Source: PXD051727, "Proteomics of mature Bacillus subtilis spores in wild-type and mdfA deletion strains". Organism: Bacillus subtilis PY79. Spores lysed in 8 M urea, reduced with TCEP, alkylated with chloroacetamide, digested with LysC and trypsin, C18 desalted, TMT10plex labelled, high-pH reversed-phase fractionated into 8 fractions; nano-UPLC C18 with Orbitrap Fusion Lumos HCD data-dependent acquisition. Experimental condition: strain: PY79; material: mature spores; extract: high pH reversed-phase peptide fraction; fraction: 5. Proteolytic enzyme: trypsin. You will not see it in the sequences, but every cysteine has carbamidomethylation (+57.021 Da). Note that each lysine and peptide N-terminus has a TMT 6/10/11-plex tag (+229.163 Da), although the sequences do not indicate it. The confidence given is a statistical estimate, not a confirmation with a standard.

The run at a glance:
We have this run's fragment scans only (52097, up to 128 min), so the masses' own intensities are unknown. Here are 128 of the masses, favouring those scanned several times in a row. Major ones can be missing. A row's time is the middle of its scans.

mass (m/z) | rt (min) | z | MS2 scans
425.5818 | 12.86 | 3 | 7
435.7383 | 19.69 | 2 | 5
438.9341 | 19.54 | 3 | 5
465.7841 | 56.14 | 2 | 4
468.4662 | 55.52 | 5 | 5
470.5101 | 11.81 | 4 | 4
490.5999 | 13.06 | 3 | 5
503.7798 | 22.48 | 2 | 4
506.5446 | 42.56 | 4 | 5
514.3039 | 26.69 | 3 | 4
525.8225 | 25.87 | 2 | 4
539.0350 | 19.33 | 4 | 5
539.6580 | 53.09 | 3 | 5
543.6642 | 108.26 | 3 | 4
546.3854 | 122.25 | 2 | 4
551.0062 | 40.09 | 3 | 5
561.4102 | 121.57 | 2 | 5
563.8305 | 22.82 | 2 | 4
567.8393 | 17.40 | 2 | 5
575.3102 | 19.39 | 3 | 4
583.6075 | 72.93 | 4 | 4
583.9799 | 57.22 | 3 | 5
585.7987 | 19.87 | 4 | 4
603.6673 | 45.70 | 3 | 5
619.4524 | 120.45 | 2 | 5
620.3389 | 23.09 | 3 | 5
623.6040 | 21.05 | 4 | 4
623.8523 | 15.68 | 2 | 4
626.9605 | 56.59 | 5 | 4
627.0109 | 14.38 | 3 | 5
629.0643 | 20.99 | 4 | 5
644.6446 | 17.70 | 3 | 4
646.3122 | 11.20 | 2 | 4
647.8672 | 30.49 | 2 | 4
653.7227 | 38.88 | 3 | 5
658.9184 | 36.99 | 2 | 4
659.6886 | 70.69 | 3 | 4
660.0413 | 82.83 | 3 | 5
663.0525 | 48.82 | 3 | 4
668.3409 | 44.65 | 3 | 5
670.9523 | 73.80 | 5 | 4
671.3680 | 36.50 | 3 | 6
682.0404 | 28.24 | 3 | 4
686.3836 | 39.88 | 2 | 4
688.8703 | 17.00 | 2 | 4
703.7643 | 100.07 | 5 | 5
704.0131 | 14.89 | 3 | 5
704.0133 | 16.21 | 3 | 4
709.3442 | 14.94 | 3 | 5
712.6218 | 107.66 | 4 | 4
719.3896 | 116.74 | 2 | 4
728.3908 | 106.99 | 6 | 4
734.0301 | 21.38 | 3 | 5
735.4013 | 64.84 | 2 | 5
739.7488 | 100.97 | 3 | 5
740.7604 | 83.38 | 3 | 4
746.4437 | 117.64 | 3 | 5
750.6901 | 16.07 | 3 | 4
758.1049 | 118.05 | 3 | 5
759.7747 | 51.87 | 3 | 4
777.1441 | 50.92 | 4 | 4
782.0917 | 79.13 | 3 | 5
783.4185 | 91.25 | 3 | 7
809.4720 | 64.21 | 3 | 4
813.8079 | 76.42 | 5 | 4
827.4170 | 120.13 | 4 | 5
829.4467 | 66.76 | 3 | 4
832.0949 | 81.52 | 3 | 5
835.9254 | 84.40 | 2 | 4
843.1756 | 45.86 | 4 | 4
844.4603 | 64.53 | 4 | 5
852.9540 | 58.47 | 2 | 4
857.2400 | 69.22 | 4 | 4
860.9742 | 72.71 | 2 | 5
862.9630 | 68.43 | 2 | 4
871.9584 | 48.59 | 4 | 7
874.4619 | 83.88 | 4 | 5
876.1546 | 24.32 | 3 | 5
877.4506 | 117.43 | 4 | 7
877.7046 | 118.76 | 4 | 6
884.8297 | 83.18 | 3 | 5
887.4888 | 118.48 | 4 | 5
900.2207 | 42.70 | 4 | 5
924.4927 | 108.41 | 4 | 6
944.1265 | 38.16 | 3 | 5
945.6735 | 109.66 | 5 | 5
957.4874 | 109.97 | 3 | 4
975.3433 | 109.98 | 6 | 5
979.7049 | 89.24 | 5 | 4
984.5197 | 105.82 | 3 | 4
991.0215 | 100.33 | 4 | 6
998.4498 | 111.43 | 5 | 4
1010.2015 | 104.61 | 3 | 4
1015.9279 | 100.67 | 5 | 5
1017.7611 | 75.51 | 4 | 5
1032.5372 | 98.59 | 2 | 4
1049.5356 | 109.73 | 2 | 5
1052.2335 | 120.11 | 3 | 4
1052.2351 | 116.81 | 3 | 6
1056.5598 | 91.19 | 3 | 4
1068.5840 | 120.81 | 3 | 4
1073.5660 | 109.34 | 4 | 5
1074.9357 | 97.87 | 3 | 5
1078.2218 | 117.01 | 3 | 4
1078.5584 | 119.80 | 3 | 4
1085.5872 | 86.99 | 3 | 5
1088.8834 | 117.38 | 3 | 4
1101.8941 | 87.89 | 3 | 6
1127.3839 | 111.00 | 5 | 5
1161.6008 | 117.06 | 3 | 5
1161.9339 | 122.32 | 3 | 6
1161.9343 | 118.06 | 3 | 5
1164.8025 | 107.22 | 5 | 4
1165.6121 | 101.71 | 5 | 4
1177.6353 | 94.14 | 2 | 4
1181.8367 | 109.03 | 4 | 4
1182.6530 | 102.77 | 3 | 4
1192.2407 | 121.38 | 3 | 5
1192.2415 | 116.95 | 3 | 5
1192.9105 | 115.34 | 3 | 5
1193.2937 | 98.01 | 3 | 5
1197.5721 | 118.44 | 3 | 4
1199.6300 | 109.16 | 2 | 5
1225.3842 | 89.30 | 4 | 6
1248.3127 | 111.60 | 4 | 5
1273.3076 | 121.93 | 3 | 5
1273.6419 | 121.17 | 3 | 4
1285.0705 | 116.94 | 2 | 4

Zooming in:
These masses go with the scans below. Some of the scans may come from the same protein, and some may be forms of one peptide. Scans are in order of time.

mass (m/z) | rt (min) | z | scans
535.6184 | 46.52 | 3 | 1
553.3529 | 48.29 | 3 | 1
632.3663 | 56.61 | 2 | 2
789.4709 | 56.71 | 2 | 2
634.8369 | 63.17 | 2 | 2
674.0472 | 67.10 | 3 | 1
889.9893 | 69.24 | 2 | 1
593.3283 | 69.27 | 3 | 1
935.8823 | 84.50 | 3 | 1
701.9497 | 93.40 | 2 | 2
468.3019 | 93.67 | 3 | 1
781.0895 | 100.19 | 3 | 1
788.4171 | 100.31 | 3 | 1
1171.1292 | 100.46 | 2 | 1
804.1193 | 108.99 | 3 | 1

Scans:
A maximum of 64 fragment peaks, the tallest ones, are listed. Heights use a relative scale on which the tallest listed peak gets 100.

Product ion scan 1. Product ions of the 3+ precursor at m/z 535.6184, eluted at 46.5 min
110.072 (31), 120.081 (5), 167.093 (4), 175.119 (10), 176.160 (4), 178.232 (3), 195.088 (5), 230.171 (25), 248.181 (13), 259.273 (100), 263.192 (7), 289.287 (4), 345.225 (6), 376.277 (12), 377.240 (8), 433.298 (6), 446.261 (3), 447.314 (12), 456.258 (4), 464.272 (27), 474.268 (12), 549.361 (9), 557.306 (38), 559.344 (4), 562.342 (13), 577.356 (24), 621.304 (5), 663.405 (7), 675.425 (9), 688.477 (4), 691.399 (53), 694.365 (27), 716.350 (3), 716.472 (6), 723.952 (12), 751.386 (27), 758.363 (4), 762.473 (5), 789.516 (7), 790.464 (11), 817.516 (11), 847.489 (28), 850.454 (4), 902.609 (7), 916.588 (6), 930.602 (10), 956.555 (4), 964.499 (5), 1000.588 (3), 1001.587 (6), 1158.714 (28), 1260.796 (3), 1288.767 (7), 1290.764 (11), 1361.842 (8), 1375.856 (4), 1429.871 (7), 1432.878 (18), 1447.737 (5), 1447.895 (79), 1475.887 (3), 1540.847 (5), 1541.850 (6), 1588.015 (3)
Proposed peptide: FSINVGHM[+15.9949]EVAR
Posterior probability: 99%
Protein: Probable L-serine dehydratase, beta chain (sdaAB, O34635)
Ion assignments:
m/z 110.072: immonium H
m/z 120.081: immonium F
m/z 175.119: y1
m/z 230.171: cleaved tag
m/z 345.225: y3
m/z 377.240: b1
m/z 446.261: b2-H2O
m/z 456.258: y4-H2O
m/z 464.272: b2
m/z 474.268: y4
m/z 549.361: a3
m/z 557.306: y5-CH4SO
m/z 559.344: b3-H2O
m/z 577.356: b3
m/z 621.304: y5
m/z 663.405: a4
m/z 691.399: b4
m/z 694.365: y6-CH4SO
m/z 751.386: y7-CH4SO
m/z 758.363: y6
m/z 762.473: a5
m/z 790.464: b5
m/z 847.489: b6
m/z 850.454: y8-CH4SO
m/z 964.499: y9-CH4SO
Looks chimeric with: KETLLDAK, 3+, precursor 535.68. Ions: y1 376.277, y2 447.314, y3 562.342, y4 675.425, b2 716.472, b3 817.516, b4 930.602, b6 1158.714

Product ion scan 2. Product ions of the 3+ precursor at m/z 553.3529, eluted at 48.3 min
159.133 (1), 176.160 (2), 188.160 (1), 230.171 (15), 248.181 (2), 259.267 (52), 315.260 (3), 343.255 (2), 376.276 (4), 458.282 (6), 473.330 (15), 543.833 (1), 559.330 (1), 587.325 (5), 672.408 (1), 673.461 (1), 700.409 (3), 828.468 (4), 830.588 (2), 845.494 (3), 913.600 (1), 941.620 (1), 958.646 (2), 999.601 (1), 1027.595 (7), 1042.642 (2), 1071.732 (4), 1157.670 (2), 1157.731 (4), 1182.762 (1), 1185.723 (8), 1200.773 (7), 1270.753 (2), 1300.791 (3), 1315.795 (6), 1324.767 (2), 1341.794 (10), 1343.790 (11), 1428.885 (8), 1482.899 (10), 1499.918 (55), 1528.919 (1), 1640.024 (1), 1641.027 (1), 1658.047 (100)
Proposed peptide: LDELQKPK
Posterior probability: 99%
Protein: Glucokinase (glcK, P54495)
Ion assignments:
m/z 230.171: cleaved tag
m/z 315.260: a1
m/z 343.255: b1
m/z 376.276: y1
m/z 458.282: b2
m/z 473.330: y2
m/z 559.330: a3
m/z 587.325: b3
m/z 700.409: b4
m/z 828.468: b5
m/z 830.588: y3
m/z 941.620: y4-NH3
m/z 958.646: y4
m/z 1071.732: y5
m/z 1157.731: a6
m/z 1182.762: y6-H2O
m/z 1185.723: b6
m/z 1200.773: y6
m/z 1315.795: y7
m/z 1658.047: precursor

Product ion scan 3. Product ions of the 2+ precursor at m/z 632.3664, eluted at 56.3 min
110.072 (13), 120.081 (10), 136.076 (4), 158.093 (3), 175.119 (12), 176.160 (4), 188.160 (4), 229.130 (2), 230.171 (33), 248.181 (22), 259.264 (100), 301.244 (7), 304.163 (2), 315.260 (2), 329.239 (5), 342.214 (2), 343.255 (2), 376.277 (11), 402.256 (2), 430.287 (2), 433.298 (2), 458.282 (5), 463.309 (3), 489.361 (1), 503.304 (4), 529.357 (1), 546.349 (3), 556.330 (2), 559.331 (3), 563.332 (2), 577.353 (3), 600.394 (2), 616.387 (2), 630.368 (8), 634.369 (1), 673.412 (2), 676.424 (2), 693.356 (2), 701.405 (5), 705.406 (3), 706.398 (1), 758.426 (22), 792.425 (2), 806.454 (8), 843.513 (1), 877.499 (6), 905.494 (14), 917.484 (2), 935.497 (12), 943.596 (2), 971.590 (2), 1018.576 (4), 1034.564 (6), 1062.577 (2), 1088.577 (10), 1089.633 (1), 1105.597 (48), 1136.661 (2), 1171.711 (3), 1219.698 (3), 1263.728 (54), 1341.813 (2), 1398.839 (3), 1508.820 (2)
Proposed peptide: VETAAGFLAR
Posterior probability: 99%
Protein: Stage V sporulation protein T (spoVT, P37554)
Ion assignments:
m/z 120.081: immonium F
m/z 158.093: y1-NH3
m/z 175.119: y1
m/z 229.130: y2-NH3
m/z 230.171: cleaved tag
m/z 301.244: a1
m/z 329.239: b1
m/z 342.214: y3-NH3
m/z 430.287: a2
m/z 458.282: b2
m/z 559.331: b3
m/z 563.332: y5
m/z 630.368: b4
m/z 634.369: y6
m/z 673.412: a5
m/z 701.405: b5
m/z 705.406: y7
m/z 758.426: b6
m/z 806.454: y8
m/z 877.499: a7
m/z 905.494: b7
m/z 917.484: y9-H2O
m/z 935.497: y9
m/z 1018.576: b8
m/z 1263.728: precursor

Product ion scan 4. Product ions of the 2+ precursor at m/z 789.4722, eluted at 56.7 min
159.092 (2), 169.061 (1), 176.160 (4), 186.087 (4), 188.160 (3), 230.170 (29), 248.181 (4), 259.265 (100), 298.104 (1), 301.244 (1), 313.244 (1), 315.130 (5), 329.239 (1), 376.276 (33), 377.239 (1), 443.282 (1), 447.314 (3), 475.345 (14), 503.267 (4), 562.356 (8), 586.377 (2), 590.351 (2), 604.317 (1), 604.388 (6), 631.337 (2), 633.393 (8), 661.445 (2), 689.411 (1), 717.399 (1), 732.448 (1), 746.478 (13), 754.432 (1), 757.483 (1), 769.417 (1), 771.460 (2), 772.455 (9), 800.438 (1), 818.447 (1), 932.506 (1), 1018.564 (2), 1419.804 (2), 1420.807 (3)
Proposed peptide: TGDTITVTIAK
Posterior probability: 90%
Protein: Glucokinase (glcK, P54495)
Ion assignments:
m/z 230.170: cleaved tag
m/z 376.276: y1
m/z 447.314: y2
m/z 503.267: b3
m/z 604.317: b4
m/z 661.445: y4
m/z 717.399: b5
m/z 800.438: b6-H2O
m/z 818.447: b6
m/z 1018.564: b8

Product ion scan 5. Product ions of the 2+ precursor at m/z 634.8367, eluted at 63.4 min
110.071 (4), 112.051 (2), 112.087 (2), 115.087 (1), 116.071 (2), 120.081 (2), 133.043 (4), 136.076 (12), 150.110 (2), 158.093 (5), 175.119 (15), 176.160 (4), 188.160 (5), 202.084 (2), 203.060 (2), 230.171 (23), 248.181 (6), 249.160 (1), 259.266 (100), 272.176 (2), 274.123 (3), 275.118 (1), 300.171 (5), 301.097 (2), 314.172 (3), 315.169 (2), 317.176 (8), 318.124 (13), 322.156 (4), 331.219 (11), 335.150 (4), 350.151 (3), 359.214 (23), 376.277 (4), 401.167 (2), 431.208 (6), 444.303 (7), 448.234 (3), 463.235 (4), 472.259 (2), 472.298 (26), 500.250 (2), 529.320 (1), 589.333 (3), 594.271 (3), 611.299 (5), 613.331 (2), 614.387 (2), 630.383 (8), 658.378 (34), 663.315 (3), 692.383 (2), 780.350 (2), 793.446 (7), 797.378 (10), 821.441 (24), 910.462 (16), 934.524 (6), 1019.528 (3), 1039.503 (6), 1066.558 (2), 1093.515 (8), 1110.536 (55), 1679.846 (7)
Proposed peptide: EIWYLCR
Posterior probability: 99%
Protein: 1,4-dihydroxy-2-naphthoyl-CoA synthase (menB, P23966)
Ion assignments:
m/z 112.087: immonium R-NH3
m/z 133.043: immonium C(cam)
m/z 136.076: immonium Y
m/z 158.093: y1-NH3
m/z 175.119: y1
m/z 230.171: cleaved tag
m/z 272.176: internal IW-CO
m/z 274.123: internal LC
m/z 300.171: internal IW
m/z 318.124: y2-NH3
m/z 322.156: internal WY-CO
m/z 331.219: a1
m/z 335.150: y2
m/z 350.151: internal WY
m/z 359.214: b1
m/z 431.208: y3-NH3
m/z 444.303: a2
m/z 448.234: y3
m/z 463.235: internal IWY
m/z 472.298: b2
m/z 594.271: y4-NH3
m/z 611.299: y4
m/z 630.383: a3
m/z 658.378: b3
m/z 780.350: y5-NH3
m/z 793.446: a4
m/z 797.378: y5
m/z 821.441: b4
m/z 910.462: y6
m/z 934.524: b5

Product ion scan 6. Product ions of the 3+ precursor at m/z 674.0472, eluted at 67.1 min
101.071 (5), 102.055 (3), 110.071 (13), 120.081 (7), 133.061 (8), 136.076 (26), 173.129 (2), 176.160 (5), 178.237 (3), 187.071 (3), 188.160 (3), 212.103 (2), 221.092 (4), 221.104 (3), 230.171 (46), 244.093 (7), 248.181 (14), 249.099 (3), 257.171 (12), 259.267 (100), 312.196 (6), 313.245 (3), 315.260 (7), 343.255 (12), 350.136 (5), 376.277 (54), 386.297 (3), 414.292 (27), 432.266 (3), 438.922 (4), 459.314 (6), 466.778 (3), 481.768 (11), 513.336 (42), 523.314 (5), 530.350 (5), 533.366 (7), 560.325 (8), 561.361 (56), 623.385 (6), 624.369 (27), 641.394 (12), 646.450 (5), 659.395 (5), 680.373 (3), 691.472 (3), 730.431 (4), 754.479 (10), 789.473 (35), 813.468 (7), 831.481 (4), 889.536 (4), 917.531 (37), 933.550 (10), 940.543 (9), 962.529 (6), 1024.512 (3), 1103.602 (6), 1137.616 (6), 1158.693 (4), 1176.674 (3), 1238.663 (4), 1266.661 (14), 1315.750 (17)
Proposed peptide: LAFIN[+0.9840]QYGEIQHK
Posterior probability: 95%
Protein: Glucokinase (glcK, P54495)
Ion assignments:
m/z 101.071: immonium Q
m/z 102.055: immonium E
m/z 110.071: immonium H
m/z 120.081: immonium F
m/z 136.076: immonium Y
m/z 187.071: internal GE
m/z 221.092: internal YG
m/z 230.171: cleaved tag
m/z 244.093: internal N[+0.9840]Q
m/z 257.171: y2++
m/z 315.260: a1
m/z 343.255: b1
m/z 350.136: internal YGE
m/z 376.277: y1
m/z 386.297: a2
m/z 414.292: b2
m/z 513.336: y2
m/z 533.366: a3
m/z 561.361: b3
m/z 623.385: y3-H2O
m/z 624.369: y3-NH3
m/z 641.394: y3
m/z 754.479: y4
m/z 789.473: b5
m/z 889.536: a6
m/z 917.531: b6
m/z 940.543: y6
m/z 1103.602: y7
m/z 1137.616: b8
m/z 1238.663: a9
m/z 1266.661: b9

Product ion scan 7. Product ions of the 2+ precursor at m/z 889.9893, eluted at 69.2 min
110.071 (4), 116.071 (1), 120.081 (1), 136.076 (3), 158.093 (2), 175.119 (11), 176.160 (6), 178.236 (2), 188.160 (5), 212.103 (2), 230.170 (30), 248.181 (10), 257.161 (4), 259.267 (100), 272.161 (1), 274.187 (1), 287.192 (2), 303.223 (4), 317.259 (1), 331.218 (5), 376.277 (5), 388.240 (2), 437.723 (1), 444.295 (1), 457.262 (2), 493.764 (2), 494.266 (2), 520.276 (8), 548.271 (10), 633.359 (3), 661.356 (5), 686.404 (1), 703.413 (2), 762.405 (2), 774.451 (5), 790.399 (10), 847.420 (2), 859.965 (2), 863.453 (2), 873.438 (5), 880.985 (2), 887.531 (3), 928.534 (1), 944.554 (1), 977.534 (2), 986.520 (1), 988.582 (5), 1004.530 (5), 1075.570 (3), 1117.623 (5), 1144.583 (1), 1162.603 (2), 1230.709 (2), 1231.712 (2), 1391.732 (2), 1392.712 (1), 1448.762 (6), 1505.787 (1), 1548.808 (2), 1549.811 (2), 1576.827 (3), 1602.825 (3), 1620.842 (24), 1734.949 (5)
Proposed peptide: TGCIETIASATGIVR as its M+1 isotope
Posterior probability: 99%
Protein: Glucokinase (glcK, P54495)
Ion assignments:
m/z 158.093: y1-NH3
m/z 175.119: y1
m/z 230.170: cleaved tag
m/z 257.161: y2-NH3
m/z 272.161: internal IAS
m/z 274.187: y2
m/z 303.223: a1
m/z 331.218: b1
m/z 388.240: b2
m/z 444.295: y4
m/z 520.276: a3
m/z 548.271: b3
m/z 633.359: a4
m/z 661.356: b4
m/z 703.413: y7
m/z 762.405: a5
m/z 774.451: y8
m/z 790.399: b5
m/z 873.438: b6-H2O
m/z 887.531: y9
m/z 986.520: b7-H2O
m/z 988.582: y10
m/z 1004.530: b7
m/z 1075.570: b8
m/z 1117.623: y11
m/z 1144.583: b9-H2O
m/z 1162.603: b9
m/z 1230.709: y12
m/z 1231.712: y12 13C

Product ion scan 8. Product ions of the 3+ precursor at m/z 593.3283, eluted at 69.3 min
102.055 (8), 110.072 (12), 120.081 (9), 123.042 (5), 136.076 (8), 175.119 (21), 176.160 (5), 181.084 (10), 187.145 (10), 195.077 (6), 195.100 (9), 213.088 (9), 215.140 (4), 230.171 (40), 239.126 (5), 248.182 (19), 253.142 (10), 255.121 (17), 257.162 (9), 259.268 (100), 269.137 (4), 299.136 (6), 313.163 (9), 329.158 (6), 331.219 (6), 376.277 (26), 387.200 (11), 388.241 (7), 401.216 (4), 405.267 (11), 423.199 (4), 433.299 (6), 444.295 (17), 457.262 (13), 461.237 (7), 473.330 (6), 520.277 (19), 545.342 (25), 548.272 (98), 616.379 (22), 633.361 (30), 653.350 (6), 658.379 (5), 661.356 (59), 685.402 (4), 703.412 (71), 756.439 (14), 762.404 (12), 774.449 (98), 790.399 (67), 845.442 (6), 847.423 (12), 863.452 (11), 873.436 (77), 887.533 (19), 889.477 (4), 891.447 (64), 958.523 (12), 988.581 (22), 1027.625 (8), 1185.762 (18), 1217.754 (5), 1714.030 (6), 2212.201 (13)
Proposed peptide: TGCIETIASATGIVR
Posterior probability: 99%
Protein: Glucokinase (glcK, P54495)
Ion assignments:
m/z 102.055: immonium E
m/z 175.119: y1
m/z 187.145: internal TI-CO
m/z 215.140: internal TI
m/z 230.171: cleaved tag
m/z 257.162: y2-NH3
m/z 331.219: b1
m/z 388.241: b2
m/z 444.295: y4
m/z 520.277: a3
m/z 545.342: y5
m/z 548.272: b3
m/z 616.379: y6
m/z 633.361: a4
m/z 661.356: b4
m/z 685.402: y7-H2O
m/z 703.412: y7
m/z 756.439: y8-H2O
m/z 762.404: a5
m/z 774.449: y8
m/z 790.399: b5
m/z 863.452: a6
m/z 873.436: b6-H2O
m/z 887.533: y9
m/z 891.447: b6
m/z 988.581: y10

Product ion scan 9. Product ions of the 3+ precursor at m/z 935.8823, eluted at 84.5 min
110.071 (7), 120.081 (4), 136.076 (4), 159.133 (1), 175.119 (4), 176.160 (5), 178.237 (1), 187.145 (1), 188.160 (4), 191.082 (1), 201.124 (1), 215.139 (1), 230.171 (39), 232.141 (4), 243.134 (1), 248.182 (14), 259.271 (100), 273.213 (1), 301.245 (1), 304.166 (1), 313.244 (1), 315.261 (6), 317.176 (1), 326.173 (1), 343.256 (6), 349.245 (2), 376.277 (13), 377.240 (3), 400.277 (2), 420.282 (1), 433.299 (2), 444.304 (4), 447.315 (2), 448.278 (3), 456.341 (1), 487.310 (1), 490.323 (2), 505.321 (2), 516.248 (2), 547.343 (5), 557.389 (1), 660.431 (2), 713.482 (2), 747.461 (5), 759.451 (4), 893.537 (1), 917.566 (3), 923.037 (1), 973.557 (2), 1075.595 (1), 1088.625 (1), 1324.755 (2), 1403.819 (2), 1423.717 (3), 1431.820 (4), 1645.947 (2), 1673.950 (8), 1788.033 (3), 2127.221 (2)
Proposed peptide: ITISDEKGELELTGISIGGGK as its M+1 isotope
Posterior probability: 99%
Protein: Probable L-serine dehydratase, beta chain (sdaAB, O34635)
Ion assignments:
m/z 230.171: cleaved tag
m/z 315.261: a1
m/z 343.256: b1
m/z 376.277: y1
m/z 433.299: y2
m/z 444.304: b2
m/z 490.323: y3
m/z 547.343: y4
m/z 557.389: b3
m/z 660.431: y5
m/z 747.461: y6
m/z 759.451: b5
m/z 917.566: y8
m/z 1403.819: a9
m/z 1431.820: b9
m/z 1645.947: a11
m/z 1673.950: b11
m/z 2127.221: b16-H2O

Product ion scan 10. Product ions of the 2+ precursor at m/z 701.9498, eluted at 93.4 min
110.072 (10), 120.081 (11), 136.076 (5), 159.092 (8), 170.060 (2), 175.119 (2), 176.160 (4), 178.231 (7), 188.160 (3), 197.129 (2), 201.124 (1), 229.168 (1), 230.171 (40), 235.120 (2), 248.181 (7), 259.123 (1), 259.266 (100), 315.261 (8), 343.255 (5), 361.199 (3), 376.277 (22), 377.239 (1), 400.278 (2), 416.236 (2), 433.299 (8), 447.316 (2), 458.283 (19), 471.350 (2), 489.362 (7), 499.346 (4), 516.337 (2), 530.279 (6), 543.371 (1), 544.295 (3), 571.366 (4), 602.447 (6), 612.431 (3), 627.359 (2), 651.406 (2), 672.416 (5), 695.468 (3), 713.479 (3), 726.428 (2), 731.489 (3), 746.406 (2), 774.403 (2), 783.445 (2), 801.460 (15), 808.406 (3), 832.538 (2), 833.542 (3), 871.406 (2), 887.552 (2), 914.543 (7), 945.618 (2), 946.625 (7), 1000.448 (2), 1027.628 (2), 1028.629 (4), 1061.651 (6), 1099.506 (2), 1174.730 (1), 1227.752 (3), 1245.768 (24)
Proposed peptide: IDLTELLK
Posterior probability: 99%
Protein: Probable 3'-5' exonuclease KapD (kapD, O05231)
Ion assignments:
m/z 230.171: cleaved tag
m/z 315.261: a1
m/z 343.255: b1
m/z 376.277: y1
m/z 458.283: b2
m/z 471.350: y2-H2O
m/z 489.362: y2
m/z 543.371: a3
m/z 571.366: b3
m/z 602.447: y3
m/z 672.416: b4
m/z 713.479: y4-H2O
m/z 731.489: y4
m/z 783.445: b5-H2O
m/z 801.460: b5
m/z 832.538: y5
m/z 914.543: b6
m/z 945.618: y6
m/z 1027.628: b7

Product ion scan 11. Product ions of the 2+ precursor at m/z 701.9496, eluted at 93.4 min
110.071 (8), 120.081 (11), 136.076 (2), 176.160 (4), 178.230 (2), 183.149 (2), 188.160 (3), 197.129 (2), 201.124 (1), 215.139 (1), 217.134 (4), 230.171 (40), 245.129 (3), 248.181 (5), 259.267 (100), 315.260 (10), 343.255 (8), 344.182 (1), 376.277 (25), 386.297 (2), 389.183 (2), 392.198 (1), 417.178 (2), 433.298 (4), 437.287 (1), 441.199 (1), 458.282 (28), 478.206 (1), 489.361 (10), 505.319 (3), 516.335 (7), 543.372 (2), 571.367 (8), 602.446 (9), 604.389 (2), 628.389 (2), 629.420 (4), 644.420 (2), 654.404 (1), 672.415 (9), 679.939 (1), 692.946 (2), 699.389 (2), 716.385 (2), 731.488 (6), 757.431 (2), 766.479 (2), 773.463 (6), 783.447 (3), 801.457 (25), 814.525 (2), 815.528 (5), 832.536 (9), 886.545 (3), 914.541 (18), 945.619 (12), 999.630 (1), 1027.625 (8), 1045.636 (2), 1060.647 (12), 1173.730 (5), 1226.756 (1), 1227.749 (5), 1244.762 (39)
Same precursor as scan 10 and at about the same time. Recurring here: that scan's b6, b7, y1, y2, y3, y4, y5 and y6.
Proposed peptide: IDLTELLK
Posterior probability: 99%
Protein: Probable 3'-5' exonuclease KapD (kapD, O05231)
Ion assignments:
m/z 197.129: internal LT-H2O
m/z 215.139: internal LT
m/z 230.171: cleaved tag
m/z 315.260: a1
m/z 343.255: b1
m/z 344.182: internal LTE
m/z 376.277: y1
m/z 458.282: b2
m/z 489.361: y2
m/z 543.372: a3
m/z 571.367: b3
m/z 602.446: y3
m/z 644.420: a4
m/z 654.404: b4-H2O
m/z 672.415: b4
m/z 692.946: precursor-H2O++
m/z 731.488: y4
m/z 773.463: a5
m/z 783.447: b5-H2O
m/z 801.457: b5
m/z 814.525: y5-H2O
m/z 832.536: y5
m/z 886.545: a6
m/z 914.541: b6
m/z 945.619: y6
m/z 999.630: a7
m/z 1027.625: b7
m/z 1060.647: y7

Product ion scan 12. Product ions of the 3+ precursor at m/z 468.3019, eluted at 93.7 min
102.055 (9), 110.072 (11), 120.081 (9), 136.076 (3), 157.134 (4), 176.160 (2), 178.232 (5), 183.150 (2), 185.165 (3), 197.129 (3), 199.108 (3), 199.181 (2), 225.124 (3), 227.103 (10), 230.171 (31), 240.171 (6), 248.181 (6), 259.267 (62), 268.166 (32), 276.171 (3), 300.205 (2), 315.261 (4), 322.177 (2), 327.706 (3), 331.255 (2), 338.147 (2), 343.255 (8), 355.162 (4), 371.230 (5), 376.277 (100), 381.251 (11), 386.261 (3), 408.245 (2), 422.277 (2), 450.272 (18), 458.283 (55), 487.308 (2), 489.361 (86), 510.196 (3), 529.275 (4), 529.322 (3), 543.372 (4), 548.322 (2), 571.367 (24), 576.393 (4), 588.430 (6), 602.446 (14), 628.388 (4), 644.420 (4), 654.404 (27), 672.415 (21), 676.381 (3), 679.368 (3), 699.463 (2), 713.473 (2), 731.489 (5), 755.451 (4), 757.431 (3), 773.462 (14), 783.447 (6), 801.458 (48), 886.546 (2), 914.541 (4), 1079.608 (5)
Same neutral mass as scan 11, in a different charge state and at about the same time. The peaks in common include scan 11's b3, b4, b5, b6, y1, y2, y3 and y4.
Proposed peptide: IDLTELLK
Posterior probability: 99%
Protein: Probable 3'-5' exonuclease KapD (kapD, O05231)
Ion assignments:
m/z 102.055: immonium E
m/z 230.171: cleaved tag
m/z 315.261: a1
m/z 343.255: b1
m/z 376.277: y1
m/z 458.283: b2
m/z 489.361: y2
m/z 543.372: a3
m/z 571.367: b3
m/z 602.446: y3
m/z 644.420: a4
m/z 654.404: b4-H2O
m/z 672.415: b4
m/z 713.473: y4-H2O
m/z 731.489: y4
m/z 773.462: a5
m/z 783.447: b5-H2O
m/z 801.458: b5
m/z 886.546: a6
m/z 914.541: b6

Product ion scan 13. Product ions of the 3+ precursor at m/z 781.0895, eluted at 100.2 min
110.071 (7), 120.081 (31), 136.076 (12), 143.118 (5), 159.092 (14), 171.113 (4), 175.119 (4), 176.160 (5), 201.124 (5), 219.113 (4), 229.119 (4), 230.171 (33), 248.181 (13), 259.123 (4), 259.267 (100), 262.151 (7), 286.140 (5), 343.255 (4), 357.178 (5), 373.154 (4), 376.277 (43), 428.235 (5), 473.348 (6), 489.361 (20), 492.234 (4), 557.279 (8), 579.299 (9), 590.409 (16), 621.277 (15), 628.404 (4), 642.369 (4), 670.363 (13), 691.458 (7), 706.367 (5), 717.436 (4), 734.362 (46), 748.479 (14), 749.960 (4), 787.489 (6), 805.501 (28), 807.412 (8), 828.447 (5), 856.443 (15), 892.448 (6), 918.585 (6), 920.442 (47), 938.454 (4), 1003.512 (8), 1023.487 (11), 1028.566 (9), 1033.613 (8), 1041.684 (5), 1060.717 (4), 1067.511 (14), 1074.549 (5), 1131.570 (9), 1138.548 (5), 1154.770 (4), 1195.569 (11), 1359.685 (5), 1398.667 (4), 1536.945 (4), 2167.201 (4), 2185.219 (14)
Proposed peptide: M[+15.9949]DEIWFAGIDLGGTTIK
Posterior probability: 99%
Protein: Glucokinase (glcK, P54495)
Ion assignments:
m/z 120.081: immonium F
m/z 143.118: internal GI-CO
m/z 159.092: immonium W
m/z 171.113: internal GI
m/z 201.124: internal ID-CO
m/z 219.113: internal FA
m/z 229.119: internal ID
m/z 230.171: cleaved tag
m/z 286.140: internal GID
m/z 357.178: internal AGID
m/z 376.277: y1
m/z 428.235: b2-CH4SO
m/z 489.361: y2
m/z 492.234: b2
m/z 557.279: b3-CH4SO
m/z 590.409: y3
m/z 621.277: b3
m/z 670.363: b4-CH4SO
m/z 691.458: y4
m/z 706.367: a4
m/z 734.362: b4
m/z 748.479: y5
m/z 787.489: y6-H2O
m/z 805.501: y6
m/z 856.443: b5-CH4SO
m/z 892.448: a5
m/z 918.585: y7
m/z 920.442: b5
m/z 1003.512: b6-CH4SO
m/z 1033.613: y8
m/z 1067.511: b6
m/z 1074.549: b7-CH4SO
m/z 1131.570: b8-CH4SO
m/z 1138.548: b7
m/z 1195.569: b8
m/z 1359.685: b10-CH4SO

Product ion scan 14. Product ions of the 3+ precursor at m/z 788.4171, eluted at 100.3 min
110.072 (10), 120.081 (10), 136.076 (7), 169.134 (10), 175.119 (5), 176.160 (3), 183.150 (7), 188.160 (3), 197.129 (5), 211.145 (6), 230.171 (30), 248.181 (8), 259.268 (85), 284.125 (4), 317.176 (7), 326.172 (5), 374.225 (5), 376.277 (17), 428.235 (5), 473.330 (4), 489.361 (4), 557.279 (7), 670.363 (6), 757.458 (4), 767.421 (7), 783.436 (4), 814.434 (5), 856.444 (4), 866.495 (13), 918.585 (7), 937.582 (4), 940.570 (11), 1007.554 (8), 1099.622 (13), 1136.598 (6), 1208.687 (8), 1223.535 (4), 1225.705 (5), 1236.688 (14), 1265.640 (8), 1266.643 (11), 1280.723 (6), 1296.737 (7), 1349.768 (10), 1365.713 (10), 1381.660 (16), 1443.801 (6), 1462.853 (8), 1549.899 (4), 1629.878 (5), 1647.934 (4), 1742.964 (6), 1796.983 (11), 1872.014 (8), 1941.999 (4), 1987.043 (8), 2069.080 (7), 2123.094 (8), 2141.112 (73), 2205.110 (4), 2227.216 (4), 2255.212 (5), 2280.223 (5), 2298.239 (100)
Proposed peptide: M[+15.9949]DEIWFAGIDLGGTTIK with a sodium ion in place of a proton (+21.982 Da) (unlocalised)
Posterior probability: 40%
Protein: Glucokinase (glcK, P54495), if the peptide is right
Ion assignments:
m/z 120.081: immonium F
m/z 230.171: cleaved tag
m/z 376.277: y1
m/z 428.235: b2-CH4SO
m/z 489.361: y2
m/z 557.279: b3-CH4SO
m/z 670.363: b4-CH4SO
m/z 856.444: b5-CH4SO
m/z 918.585: y7
m/z 1225.705: y10
m/z 1296.737: y11
m/z 1381.660: b10-CH4SO
m/z 1443.801: y12
m/z 1629.878: y13
m/z 1742.964: y14
m/z 1872.014: y15
m/z 1987.043: y16

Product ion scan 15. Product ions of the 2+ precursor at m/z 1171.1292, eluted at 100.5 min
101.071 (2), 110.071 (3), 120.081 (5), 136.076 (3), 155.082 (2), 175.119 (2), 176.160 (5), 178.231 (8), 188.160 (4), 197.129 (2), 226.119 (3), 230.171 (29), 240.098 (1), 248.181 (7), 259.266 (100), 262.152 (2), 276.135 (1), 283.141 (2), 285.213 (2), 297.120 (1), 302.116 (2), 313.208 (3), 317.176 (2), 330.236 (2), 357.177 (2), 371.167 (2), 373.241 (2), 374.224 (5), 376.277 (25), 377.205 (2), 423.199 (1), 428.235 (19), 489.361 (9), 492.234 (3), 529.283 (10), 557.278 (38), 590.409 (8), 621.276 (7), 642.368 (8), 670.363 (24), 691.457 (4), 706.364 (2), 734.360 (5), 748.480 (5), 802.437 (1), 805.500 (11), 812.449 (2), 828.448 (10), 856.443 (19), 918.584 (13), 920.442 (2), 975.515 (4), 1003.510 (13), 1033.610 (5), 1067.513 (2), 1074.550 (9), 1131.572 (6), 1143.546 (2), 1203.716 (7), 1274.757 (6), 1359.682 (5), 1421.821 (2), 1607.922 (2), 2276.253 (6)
The same neutral mass as scan 13, in a different charge state and at about the same time. Recurring here: scan 13's y1, y2, y3, y4, y5, y6, y7 and y8.
Proposed peptide: M[+15.9949]DEIWFAGIDLGGTTIK
Posterior probability: 99%
Protein: Glucokinase (glcK, P54495)
Ion assignments:
m/z 120.081: immonium F
m/z 230.171: cleaved tag
m/z 276.135: internal FAG
m/z 357.177: internal AGID
m/z 376.277: y1
m/z 377.205: b1
m/z 428.235: b2-CH4SO
m/z 489.361: y2
m/z 492.234: b2
m/z 557.278: b3-CH4SO
m/z 590.409: y3
m/z 621.276: b3
m/z 670.363: b4-CH4SO
m/z 691.457: y4
m/z 706.364: a4
m/z 734.360: b4
m/z 748.480: y5
m/z 805.500: y6
m/z 856.443: b5-CH4SO
m/z 918.584: y7
m/z 920.442: b5
m/z 1003.510: b6-CH4SO
m/z 1033.610: y8
m/z 1067.513: b6
m/z 1074.550: b7-CH4SO
m/z 1131.572: b8-CH4SO
m/z 1203.716: y10
m/z 1274.757: y11
m/z 1359.682: b10-CH4SO
m/z 1421.821: y12

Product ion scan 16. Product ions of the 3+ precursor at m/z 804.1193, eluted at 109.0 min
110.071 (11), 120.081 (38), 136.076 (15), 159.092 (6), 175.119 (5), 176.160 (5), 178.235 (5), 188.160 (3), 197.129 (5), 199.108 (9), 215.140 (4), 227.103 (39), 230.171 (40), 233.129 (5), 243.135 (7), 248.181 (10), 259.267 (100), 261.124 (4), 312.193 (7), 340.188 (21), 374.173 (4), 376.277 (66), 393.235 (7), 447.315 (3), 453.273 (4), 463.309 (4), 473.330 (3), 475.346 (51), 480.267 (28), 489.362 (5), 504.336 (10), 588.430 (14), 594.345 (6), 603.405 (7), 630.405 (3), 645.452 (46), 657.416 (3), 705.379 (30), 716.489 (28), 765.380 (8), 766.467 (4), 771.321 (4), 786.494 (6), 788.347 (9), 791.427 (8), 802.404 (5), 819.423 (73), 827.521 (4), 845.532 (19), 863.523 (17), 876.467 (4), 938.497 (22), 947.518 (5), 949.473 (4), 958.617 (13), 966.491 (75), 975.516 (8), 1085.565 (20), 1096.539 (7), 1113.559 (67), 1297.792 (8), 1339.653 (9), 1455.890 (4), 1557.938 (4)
Proposed peptide: YSPQNFFPEIIEAGIVK
Posterior probability: 99%
Protein: Probable 3'-5' exonuclease KapD (kapD, O05231)
Ion assignments:
m/z 120.081: immonium F
m/z 136.076: immonium Y
m/z 199.108: internal PE-CO
m/z 215.140: internal EI-CO
m/z 227.103: internal PE
m/z 230.171: cleaved tag
m/z 243.135: internal EI
m/z 340.188: internal PEI
m/z 374.173: internal FPE
m/z 376.277: y1
m/z 393.235: b1
m/z 453.273: internal PEII
m/z 475.346: y2
m/z 480.267: b2
m/z 588.430: y3
m/z 645.452: y4
m/z 705.379: b4
m/z 716.489: y5
m/z 791.427: a5
m/z 802.404: b5-NH3
m/z 819.423: b5
m/z 827.521: y6-H2O
m/z 845.532: y6
m/z 938.497: a6
m/z 949.473: b6-NH3
m/z 958.617: y7
m/z 966.491: b6
m/z 1085.565: a7
m/z 1096.539: b7-NH3
m/z 1113.559: b7
m/z 1297.792: y10
m/z 1339.653: b9

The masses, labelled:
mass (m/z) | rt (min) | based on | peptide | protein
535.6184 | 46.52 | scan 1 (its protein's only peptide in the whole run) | FSINVGHM[+15.9949]EVAR | sdaAB (rests on one peptide)
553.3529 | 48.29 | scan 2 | LDELQKPK | glcK
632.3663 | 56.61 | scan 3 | VETAAGFLAR | spoVT
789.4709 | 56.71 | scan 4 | TGDTITVTIAK | glcK
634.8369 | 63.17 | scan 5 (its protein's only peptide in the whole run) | EIWYLCR | menB (rests on one peptide)
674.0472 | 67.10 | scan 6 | LAFIN[+0.9840]QYGEIQHK | glcK
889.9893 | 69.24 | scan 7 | TGCIETIASATGIVR as its M+1 isotope | glcK
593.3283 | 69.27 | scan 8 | TGCIETIASATGIVR | glcK
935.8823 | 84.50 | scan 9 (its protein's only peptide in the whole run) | ITISDEKGELELTGISIGGGK as its M+1 isotope | sdaAB (rests on one peptide)
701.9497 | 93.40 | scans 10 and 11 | IDLTELLK | kapD
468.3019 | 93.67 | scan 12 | IDLTELLK | kapD
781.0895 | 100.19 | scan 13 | M[+15.9949]DEIWFAGIDLGGTTIK | glcK
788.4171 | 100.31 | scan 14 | M[+15.9949]DEIWFAGIDLGGTTIK, carrying a sodium ion in place of a proton (+21.982 Da) at an undetermined site (only a guess) | glcK, if the peptide is right
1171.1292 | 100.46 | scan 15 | M[+15.9949]DEIWFAGIDLGGTTIK | glcK
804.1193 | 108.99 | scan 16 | YSPQNFFPEIIEAGIVK | kapD

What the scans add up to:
- Scans 1 and 9: 2 peptides of Probable L-serine dehydratase, beta chain (sdaAB, O34635). These scans cover residues 109-129 and 170-181 of its 220 residues.
- Scans 2, 4, 6, 7, 8, 13 and 15: 5 peptides of Glucokinase (glcK, P54495). These scans cover residues 1-30, 38-48, 54-61 and 180-194 of its 321 residues. Scan 14 may belong here too.
- Scans 10, 11, 12 and 16: 2 peptides of Probable 3'-5' exonuclease KapD (kapD, O05231). These scans cover residues 20-36 and 195-202 of its 205 residues.